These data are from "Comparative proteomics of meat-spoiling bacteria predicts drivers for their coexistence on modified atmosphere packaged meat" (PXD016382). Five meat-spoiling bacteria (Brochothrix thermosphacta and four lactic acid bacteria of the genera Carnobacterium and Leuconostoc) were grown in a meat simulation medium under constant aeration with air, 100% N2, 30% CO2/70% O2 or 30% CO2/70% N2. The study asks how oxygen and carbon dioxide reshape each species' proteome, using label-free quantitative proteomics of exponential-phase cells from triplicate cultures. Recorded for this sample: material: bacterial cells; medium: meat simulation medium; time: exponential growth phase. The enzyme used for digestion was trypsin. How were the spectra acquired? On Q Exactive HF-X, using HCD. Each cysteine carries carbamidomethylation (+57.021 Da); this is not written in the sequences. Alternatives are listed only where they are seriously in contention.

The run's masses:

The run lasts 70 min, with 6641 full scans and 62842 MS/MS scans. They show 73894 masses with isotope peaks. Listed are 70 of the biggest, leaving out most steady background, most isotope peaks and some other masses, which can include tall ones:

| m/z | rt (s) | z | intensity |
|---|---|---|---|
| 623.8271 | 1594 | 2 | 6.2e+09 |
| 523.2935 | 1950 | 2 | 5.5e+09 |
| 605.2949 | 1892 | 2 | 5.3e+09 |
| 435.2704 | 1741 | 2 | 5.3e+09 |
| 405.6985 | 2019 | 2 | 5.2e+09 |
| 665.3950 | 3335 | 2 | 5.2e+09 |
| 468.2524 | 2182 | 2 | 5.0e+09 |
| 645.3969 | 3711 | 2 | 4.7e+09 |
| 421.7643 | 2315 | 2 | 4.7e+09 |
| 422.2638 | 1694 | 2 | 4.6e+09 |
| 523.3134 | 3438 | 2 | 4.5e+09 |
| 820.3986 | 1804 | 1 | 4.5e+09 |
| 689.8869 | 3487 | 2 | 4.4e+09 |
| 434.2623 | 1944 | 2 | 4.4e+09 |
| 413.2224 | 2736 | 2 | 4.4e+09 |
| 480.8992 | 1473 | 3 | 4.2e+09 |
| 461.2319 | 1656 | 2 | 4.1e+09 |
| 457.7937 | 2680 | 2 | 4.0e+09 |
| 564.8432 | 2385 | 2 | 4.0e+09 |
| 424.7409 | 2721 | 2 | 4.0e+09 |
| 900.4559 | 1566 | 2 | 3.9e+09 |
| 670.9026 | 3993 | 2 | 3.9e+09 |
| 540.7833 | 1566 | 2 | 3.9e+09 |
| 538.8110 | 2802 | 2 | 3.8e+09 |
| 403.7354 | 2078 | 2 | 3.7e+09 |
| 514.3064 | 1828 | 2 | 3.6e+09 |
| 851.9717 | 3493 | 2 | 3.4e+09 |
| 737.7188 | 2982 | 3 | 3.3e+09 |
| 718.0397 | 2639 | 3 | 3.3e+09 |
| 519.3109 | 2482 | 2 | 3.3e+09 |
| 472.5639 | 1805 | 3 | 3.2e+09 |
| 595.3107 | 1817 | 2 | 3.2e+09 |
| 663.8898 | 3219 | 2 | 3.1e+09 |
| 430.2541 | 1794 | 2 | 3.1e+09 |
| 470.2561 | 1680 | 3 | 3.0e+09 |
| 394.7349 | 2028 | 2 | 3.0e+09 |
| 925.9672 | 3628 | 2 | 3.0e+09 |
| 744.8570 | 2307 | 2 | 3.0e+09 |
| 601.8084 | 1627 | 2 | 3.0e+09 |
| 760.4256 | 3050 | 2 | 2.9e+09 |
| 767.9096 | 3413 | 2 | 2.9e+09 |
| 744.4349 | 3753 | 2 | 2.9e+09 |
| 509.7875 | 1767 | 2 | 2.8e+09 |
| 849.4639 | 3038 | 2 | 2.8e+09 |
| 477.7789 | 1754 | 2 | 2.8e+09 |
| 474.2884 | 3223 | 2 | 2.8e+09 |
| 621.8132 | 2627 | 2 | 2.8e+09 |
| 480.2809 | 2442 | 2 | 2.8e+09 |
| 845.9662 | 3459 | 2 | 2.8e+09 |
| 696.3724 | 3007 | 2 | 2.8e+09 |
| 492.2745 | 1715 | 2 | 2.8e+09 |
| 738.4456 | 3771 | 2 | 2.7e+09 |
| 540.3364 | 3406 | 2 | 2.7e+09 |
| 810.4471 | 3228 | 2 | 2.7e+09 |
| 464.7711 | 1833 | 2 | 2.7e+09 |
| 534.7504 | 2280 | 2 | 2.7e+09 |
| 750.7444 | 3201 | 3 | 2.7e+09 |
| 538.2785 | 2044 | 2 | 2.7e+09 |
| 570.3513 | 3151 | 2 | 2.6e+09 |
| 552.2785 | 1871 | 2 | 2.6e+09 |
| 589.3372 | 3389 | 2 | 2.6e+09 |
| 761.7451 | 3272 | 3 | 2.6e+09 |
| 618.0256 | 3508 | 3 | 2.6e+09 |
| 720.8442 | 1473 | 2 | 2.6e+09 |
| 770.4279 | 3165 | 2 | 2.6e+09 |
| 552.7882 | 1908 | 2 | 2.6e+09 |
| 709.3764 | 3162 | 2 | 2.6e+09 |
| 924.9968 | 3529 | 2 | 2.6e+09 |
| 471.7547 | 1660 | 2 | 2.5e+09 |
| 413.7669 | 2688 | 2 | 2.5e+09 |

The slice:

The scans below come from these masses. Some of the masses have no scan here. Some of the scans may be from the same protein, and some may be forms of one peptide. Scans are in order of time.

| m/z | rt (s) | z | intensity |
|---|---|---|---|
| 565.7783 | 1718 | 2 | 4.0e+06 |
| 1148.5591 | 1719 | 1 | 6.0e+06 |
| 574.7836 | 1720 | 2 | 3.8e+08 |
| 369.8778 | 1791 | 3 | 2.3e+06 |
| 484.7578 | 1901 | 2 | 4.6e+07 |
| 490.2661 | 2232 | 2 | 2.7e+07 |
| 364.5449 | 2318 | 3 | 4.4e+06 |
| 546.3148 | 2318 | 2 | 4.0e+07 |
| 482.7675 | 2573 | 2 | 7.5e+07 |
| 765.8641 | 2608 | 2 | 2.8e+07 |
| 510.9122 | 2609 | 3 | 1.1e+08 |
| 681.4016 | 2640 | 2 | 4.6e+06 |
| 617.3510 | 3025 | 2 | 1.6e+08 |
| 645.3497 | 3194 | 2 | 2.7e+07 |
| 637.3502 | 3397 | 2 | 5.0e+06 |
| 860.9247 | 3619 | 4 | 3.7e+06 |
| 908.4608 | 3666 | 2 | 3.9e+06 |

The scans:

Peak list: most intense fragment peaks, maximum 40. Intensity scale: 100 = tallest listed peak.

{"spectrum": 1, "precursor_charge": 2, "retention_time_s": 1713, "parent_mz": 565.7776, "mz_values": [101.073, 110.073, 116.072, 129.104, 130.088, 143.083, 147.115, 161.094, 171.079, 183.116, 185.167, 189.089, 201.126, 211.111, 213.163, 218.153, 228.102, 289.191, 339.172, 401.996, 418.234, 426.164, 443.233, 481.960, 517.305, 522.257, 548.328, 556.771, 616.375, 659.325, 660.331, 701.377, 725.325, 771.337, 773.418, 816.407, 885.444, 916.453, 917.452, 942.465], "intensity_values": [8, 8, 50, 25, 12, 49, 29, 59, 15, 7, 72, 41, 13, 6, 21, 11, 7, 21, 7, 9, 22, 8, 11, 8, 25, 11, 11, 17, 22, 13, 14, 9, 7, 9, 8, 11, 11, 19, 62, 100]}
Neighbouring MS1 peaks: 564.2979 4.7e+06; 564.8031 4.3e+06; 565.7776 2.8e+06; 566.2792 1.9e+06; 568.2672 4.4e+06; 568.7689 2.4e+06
Putative peptide: STGD(-18.01)GDVVEAAK
Certainty: 0.45
Lower-ranked matches: STGDGD(-18.01)VVEAAK (prob. 0.45)
The site of the modification is ambiguous.
Annotation under the best match: 942.47: y10, 161.09: a2, 143.08: internal-AA, 189.09: b2, 147.12: y1, 129.10: y1-18, 517.31: y5, 418.23: y4, 616.38: y6, 289.19: y3, 556.77: parent-18^2, 171.08: b2-18, 201.13: y2-17, 130.09: y1-17, 218.15: y2, 522.26: y11^2, 885.44: y9, 228.10: b3-18

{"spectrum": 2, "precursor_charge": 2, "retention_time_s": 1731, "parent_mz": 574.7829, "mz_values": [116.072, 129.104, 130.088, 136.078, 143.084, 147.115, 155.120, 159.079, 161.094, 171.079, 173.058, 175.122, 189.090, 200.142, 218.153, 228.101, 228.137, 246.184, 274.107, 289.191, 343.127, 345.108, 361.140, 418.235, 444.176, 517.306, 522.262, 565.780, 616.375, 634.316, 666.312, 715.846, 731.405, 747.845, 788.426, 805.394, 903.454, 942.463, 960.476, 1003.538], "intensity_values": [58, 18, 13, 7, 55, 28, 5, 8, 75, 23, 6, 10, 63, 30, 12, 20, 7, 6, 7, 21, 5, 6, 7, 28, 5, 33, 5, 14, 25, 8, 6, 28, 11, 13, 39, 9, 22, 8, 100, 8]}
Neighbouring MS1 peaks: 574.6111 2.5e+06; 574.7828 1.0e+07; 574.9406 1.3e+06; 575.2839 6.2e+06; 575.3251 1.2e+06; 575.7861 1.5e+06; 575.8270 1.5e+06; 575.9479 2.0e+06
Putative peptide: STGDGDVVEAAK
Certainty: 0.99
Annotation: 960.48: y10, 161.09: a2, 189.09: b2, 143.08: internal-AA, 788.43: y8, 517.31: y5, 200.14: y2-18, 418.24: y4, 147.12: y1, 616.38: y6, 171.08: b2-18, 903.45: y9, 289.19: y3, 228.10: b3-18, 129.10: y1-18, 565.78: parent-18^2, 130.09: y1-17, 218.15: y2, 731.41: y7, 159.08: internal-TG, 942.46: y10-18, 361.14: b4, 274.11: internal-TGD, 345.11: internal-GDGD, 173.06: internal-GD, 343.13: b4-18, 522.26: y11-18^2

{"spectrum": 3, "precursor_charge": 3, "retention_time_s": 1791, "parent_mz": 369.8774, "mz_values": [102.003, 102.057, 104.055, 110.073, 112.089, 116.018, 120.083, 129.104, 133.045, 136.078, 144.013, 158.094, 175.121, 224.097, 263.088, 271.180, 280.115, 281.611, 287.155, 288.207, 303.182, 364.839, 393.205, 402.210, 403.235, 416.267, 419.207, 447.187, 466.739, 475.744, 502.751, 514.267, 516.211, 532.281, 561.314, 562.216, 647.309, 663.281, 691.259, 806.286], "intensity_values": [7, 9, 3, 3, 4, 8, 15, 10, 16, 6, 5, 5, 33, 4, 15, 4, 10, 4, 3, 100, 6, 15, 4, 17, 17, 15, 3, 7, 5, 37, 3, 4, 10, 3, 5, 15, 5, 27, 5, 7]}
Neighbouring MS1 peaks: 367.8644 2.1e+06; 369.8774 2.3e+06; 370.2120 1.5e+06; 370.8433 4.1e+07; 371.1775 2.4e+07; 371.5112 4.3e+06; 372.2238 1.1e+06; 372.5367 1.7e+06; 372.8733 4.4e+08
Putative peptide: KITM(+15.99)AMIQR
Certainty: 0.65
Lower-ranked matches: KITMAM(+15.99)IQR (prob. 0.25)
The site of the modification is ambiguous.
Annotation under the best match: 175.12: y1, 416.27: y3, 303.18: y2, 158.09: y1-17, 561.31: b5, 104.06: imm(M)

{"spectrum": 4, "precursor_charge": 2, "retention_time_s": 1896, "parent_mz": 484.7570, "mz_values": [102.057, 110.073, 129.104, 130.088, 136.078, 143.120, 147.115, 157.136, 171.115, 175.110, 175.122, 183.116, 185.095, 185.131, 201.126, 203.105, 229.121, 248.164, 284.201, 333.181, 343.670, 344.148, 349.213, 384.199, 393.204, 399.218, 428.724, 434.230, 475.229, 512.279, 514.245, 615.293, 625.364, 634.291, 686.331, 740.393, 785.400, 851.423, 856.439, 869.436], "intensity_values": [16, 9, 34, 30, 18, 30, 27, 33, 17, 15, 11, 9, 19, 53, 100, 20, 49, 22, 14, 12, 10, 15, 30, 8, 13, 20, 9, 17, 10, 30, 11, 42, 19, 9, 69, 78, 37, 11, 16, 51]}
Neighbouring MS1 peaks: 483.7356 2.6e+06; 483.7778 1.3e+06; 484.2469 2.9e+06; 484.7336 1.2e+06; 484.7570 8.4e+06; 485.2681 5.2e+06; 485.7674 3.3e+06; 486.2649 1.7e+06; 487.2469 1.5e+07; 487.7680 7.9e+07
Putative peptide: VEDIYTTK
Certainty: 0.99
Annotation: 201.13: a2, 740.39: y6, 869.44: y7, 229.12: b2, 129.10: y1-18, 512.28: y4, 349.21: y3, 130.09: y1-17, 147.12: y1, 248.16: y2, 203.11: internal-TT, 625.36: y5, 185.10: internal-TT-18, 136.08: imm(Y), 102.06: imm(E), 175.11: internal-TT-28, 344.15: b3, 851.42: y7-18

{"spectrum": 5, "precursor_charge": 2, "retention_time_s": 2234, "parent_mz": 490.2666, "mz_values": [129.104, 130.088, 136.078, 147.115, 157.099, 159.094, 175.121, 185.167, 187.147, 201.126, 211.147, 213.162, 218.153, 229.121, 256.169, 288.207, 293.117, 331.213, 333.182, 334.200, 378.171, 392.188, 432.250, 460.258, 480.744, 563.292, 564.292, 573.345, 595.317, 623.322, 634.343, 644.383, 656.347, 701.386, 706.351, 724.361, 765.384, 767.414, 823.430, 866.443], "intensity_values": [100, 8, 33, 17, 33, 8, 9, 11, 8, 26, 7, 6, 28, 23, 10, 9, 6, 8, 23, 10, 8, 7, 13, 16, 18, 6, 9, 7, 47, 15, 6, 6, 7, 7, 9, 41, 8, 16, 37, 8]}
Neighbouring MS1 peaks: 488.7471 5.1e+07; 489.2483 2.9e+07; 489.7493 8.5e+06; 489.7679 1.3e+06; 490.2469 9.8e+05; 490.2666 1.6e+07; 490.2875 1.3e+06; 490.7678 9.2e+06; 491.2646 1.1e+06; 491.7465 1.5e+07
Putative peptide: ITMAM(+15.99)IQR
Certainty: 0.90
Annotation: 175.12: y1, 765.38: y6, 187.15: a2, 563.29: y4, 634.34: y5

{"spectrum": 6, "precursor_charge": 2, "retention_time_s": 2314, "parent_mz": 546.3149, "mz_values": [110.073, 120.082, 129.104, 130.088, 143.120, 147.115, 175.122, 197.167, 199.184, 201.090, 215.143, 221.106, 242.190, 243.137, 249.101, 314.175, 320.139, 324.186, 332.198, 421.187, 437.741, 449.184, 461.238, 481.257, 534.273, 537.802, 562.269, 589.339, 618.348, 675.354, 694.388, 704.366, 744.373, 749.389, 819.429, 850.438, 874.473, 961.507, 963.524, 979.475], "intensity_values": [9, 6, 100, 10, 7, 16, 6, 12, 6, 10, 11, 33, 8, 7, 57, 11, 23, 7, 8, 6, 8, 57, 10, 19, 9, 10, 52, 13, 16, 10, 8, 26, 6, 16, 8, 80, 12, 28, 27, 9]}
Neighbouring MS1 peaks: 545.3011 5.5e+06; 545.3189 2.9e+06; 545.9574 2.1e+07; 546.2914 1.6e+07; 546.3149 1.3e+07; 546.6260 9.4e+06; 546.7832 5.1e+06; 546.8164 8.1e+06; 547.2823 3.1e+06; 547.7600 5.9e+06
Putative peptide: KITMAMIQR
Certainty: 0.99
Annotation: 850.44: y7, 963.52: y8, 749.39: y6, 618.35: y5, 537.80: parent-17^2, 242.19: b2, 175.12: y1

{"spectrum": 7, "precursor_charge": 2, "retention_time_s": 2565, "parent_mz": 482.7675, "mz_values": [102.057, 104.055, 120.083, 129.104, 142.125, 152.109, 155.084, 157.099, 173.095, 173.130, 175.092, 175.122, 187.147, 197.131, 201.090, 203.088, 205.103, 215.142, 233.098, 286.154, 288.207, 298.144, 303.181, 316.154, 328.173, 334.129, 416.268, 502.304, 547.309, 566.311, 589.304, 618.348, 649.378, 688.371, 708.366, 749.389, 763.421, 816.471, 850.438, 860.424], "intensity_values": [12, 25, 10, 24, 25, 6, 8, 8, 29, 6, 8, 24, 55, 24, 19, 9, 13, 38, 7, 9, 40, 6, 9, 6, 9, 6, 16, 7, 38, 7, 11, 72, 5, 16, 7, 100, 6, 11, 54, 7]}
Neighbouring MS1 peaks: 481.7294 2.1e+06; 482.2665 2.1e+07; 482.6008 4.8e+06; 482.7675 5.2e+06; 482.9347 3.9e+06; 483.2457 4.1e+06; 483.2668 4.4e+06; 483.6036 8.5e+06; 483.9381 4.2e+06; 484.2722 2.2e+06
Putative peptide: ITMAMIQR picked at isotope +1
Certainty: 0.99
Annotation: 749.39: y6, 618.35: y5, 187.15: a2, 850.44: y7, 215.14: b2, 547.31: y4, 104.06: imm(M), 175.12: y1, 197.13: b2-18, 416.27: y3, 205.10: internal-TM-28, 328.17: b3-18, 203.09: internal-MA, 286.15: y2-17, 303.18: y2, 175.09: internal-MA-28, 233.10: internal-TM, 334.13: internal-MAM

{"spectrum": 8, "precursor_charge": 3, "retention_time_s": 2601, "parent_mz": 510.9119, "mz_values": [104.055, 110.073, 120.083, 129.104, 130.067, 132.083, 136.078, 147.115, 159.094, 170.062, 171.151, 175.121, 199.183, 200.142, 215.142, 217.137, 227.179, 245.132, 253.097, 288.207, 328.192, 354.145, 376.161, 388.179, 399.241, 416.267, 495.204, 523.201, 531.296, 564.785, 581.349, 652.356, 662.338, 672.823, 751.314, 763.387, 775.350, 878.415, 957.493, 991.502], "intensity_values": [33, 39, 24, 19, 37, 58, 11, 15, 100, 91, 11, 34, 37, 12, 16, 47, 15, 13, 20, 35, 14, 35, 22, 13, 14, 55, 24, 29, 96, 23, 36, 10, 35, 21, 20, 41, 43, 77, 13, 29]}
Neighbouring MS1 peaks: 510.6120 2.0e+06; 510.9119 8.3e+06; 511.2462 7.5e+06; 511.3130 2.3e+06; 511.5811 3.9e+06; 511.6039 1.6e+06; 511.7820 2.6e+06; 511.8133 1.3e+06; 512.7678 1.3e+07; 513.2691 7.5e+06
Putative peptide: WTDHIDTMDQLR
Certainty: 0.99
Annotation: 159.09: imm(W), 531.30: y4, 878.42: y7, 416.27: y3, 763.39: y6, 110.07: imm(H), 354.15: internal-TDH, 662.34: y5, 288.21: y2, 175.12: y1, 104.06: imm(M), 991.50: y8, 564.79: y9^2, 672.82: y11^2, 253.10: internal-DH, 399.24: y3-17

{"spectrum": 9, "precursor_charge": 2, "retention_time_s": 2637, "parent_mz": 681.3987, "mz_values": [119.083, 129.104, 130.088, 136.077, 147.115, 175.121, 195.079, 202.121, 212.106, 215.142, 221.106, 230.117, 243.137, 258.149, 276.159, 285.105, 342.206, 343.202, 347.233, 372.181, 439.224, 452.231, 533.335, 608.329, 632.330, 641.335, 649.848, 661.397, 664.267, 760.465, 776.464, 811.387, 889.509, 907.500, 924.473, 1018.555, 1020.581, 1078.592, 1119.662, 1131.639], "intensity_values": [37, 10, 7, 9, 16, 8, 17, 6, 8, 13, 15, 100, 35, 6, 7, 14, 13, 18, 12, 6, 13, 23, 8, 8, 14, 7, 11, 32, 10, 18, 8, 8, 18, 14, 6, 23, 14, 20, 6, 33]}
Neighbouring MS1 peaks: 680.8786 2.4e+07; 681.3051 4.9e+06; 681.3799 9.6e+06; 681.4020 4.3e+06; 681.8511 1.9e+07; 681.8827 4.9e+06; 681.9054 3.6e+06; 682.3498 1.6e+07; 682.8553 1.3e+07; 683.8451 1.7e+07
Putative peptide: LEVIMATESLKK
Certainty: 0.90
Annotation: 243.14: b2, 889.51: y8-18, 147.12: y1, 1020.58: y9, 907.50: y8, 342.21: b3, 215.14: a2, 129.10: y1-18, 608.33: b11^2, 776.46: y7, 130.09: y1-17, 1119.66: y10
Probable second peptide in the scan: M(+15.99)HGLENLLYEK, 2+, precursor 681.85. Ions: 276.16: y2, 285.11: b2, 439.22: y3, 811.39: b7, 924.47: b8, 1078.59: y9

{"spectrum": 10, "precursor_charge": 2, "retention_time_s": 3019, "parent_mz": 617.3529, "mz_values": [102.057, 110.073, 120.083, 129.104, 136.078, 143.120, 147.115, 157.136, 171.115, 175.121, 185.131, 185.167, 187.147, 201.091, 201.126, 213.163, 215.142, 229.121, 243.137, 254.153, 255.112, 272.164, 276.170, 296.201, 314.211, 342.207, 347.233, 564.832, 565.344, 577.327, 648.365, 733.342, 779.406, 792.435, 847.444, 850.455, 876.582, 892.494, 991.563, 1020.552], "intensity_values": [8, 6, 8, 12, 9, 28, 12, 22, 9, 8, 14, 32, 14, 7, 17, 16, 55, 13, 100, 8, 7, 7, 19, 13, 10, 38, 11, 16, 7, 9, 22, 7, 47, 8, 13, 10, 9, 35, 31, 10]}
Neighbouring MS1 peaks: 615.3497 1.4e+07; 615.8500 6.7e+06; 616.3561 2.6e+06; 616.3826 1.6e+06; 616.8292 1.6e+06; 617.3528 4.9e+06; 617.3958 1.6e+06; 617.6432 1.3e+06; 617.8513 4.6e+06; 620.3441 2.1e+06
Relative to scan 9, this peptide measures about 128.09 Da lighter. Recurring here: scan 9's b2, b3 and y1. Moved by the same mass: that scan's y7 to 648.37 (y6 here), y8 to 779.41 (y7 here), y9 to 892.49 (y8 here), y10 to 991.56 (y9 here).
Putative peptide: LEVIMATESLK
Certainty: 0.99
Annotation: 243.14: b2, 215.14: a2, 779.41: y7, 342.21: b3, 892.49: y8, 185.17: internal-VI-28, 991.56: y9, 648.37: y6, 201.13: internal-SL, 213.16: internal-VI, 229.12: internal-EV, 147.12: y1, 129.10: y1-18, 347.23: y3, 314.21: a3, 577.33: y5, 102.06: imm(E)

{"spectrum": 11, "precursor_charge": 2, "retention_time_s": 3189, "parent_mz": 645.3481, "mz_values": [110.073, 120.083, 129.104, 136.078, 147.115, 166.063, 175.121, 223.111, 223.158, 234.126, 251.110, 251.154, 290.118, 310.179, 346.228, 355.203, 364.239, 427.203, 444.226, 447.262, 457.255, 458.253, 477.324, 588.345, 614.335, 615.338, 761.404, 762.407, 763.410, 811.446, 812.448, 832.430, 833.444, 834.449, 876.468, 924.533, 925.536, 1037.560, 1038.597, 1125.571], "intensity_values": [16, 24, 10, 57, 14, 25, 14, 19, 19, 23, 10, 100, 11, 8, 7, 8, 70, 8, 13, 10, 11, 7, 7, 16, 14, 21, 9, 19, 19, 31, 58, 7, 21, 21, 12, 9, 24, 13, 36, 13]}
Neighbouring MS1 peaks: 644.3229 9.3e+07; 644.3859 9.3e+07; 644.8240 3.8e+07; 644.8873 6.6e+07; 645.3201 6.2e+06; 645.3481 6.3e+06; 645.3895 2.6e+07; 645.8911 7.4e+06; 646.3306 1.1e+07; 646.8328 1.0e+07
Putative peptide: TPEEIEALLM(+15.99)K
Certainty: 0.55
Annotation: 147.12: y1, 1125.57: b10-18

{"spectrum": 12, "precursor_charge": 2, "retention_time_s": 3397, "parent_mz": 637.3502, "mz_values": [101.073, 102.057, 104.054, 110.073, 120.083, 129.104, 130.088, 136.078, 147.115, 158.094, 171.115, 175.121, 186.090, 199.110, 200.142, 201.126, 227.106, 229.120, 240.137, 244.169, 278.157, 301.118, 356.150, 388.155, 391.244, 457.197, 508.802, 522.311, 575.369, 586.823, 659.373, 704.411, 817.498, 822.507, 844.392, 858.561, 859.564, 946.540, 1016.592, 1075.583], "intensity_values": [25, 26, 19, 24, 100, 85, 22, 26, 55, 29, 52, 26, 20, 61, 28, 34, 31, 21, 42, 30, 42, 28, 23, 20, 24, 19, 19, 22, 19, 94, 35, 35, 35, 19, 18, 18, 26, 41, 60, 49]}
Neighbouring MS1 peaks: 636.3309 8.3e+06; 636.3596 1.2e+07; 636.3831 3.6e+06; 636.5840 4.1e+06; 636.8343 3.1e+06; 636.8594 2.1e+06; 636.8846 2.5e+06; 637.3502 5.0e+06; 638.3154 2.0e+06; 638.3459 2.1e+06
Putative peptide: TPEEIEALLMK
Certainty: 0.99
Annotation: 586.82: y10^2, 129.10: y1-18, 199.11: b2, 147.12: y1, 171.12: a2, 1075.58: y9, 278.16: y2, 946.54: y8, 704.41: y6, 817.50: y7, 227.11: internal-PE, 102.06: imm(E), 391.24: y3, 356.15: internal-PEE, 130.09: y1-17, 457.20: b4, 104.05: imm(M), 575.37: y5

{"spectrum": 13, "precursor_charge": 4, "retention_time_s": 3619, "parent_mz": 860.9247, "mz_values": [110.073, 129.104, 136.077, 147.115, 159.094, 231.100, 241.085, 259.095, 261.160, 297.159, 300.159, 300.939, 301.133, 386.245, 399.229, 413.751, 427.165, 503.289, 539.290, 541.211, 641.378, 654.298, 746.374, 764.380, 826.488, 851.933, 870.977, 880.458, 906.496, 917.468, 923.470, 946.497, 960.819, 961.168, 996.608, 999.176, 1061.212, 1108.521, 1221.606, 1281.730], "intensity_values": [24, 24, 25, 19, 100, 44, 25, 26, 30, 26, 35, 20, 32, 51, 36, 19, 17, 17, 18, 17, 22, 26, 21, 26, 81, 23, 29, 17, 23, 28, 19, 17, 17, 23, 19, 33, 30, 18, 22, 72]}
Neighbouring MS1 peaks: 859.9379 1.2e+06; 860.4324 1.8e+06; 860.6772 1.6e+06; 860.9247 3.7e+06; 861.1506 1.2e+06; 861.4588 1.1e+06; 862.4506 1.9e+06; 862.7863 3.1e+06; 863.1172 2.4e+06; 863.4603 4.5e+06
Putative peptide: EEWNLQ(+0.98)GIHDFATSAIVHEDSLTVQDLENK picked at isotope +1
Certainty: 0.55
Lower-ranked matches: EEWNLQGIHDFATSAIVHEDSLTVQDLENK picked at isotope +2 (prob. 0.35)
A deamidated peptide is hard to tell from a heavier isotope of the unmodified one.
Annotation under the best match: 159.09: imm(W), 231.10: a2, 300.16: internal-LQ(+0.98)G, 999.18: y27^3, 261.16: y2, 1061.21: y28^3, 654.30: b5-18, 764.38: y13^2, 259.10: b2, 241.09: b2-18, 129.10: y1-18, 110.07: imm(H), 961.17: y26^3, 746.37: y6, 923.47: y25^3, 147.12: y1, 1108.52: b9, 946.50: y8, 541.21: b4-18, 427.17: b3-18, 880.46: y24^3, 503.29: y4

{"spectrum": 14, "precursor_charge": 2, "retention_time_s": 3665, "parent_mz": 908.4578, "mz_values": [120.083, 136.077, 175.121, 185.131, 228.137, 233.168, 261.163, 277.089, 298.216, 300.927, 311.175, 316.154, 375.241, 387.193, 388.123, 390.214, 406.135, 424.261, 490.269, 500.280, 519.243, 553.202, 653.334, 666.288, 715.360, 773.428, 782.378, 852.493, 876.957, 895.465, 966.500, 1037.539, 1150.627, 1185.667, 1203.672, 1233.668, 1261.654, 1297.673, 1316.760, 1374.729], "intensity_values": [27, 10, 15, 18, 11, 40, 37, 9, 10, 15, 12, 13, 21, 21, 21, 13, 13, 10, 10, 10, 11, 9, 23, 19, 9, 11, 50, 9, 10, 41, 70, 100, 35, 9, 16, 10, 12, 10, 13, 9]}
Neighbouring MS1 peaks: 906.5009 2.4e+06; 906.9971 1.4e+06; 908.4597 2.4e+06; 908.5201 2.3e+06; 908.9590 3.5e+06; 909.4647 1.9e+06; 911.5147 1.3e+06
Putative peptide: LFEEM(+15.99)IAAIEYDVTR
Certainty: 0.99
Annotation: 1037.54: y9, 966.50: y8, 782.38: y6, 895.47: y7, 233.17: a2, 261.16: b2, 1150.63: y10, 120.08: imm(F), 653.33: y5, 375.24: y3, 388.12: internal-EEM(+15.99)-18, 666.29: b5, 185.13: internal-IA, 175.12: y1, 406.14: internal-EEM(+15.99), 316.15: internal-DVT, 490.27: y4, 1297.67: y11, 1233.67: y11-64, 136.08: imm(Y), 553.20: internal-FEEM(+15.99), 277.09: internal-EM(+15.99)

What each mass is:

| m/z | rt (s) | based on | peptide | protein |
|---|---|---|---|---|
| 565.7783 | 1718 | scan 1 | STGD(-18.01)GDVVEAAK (site uncertain) | secA |
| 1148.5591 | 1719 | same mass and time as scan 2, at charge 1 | STGDGDVVEAAK | secA |
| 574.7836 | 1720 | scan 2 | STGDGDVVEAAK | secA |
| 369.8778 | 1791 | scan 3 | KITM(+15.99)AMIQR (site uncertain) | secA |
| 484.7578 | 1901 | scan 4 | VEDIYTTK | secA |
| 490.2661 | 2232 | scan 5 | ITMAM(+15.99)IQR | secA |
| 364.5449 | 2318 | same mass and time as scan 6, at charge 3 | KITMAMIQR | secA |
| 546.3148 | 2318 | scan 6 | KITMAMIQR | secA |
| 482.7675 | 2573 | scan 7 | ITMAMIQR picked at isotope +1 | secA |
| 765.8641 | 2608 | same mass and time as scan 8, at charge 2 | WTDHIDTMDQLR | secA |
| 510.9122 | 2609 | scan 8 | WTDHIDTMDQLR | secA |
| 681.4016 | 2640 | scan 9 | LEVIMATESLKK | secA |
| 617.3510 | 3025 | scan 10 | LEVIMATESLK | secA |
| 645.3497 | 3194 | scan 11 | TPEEIEALLM(+15.99)K (uncertain) | secA, if the peptide is right |
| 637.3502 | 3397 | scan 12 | TPEEIEALLMK | secA |
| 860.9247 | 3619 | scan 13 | EEWNLQ(+0.98)GIHDFATSAIVHEDSLTVQDLENK picked at isotope +1 (uncertain) | secA |
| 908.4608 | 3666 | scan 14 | LFEEM(+15.99)IAAIEYDVTR | secA |

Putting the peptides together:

- Scans 1, 2, 3, 4, 5, 6, 7, 8, 9, 10, 12, 13 and 14: 10 peptides of Protein translocase subunit SecA (secA, A0AAW9JZ44). These scans cover residues 616-635, 650-690, 692-699, 723-734, 758-772 and 796-807 of its 839 residues. Scan 11 may belong here too.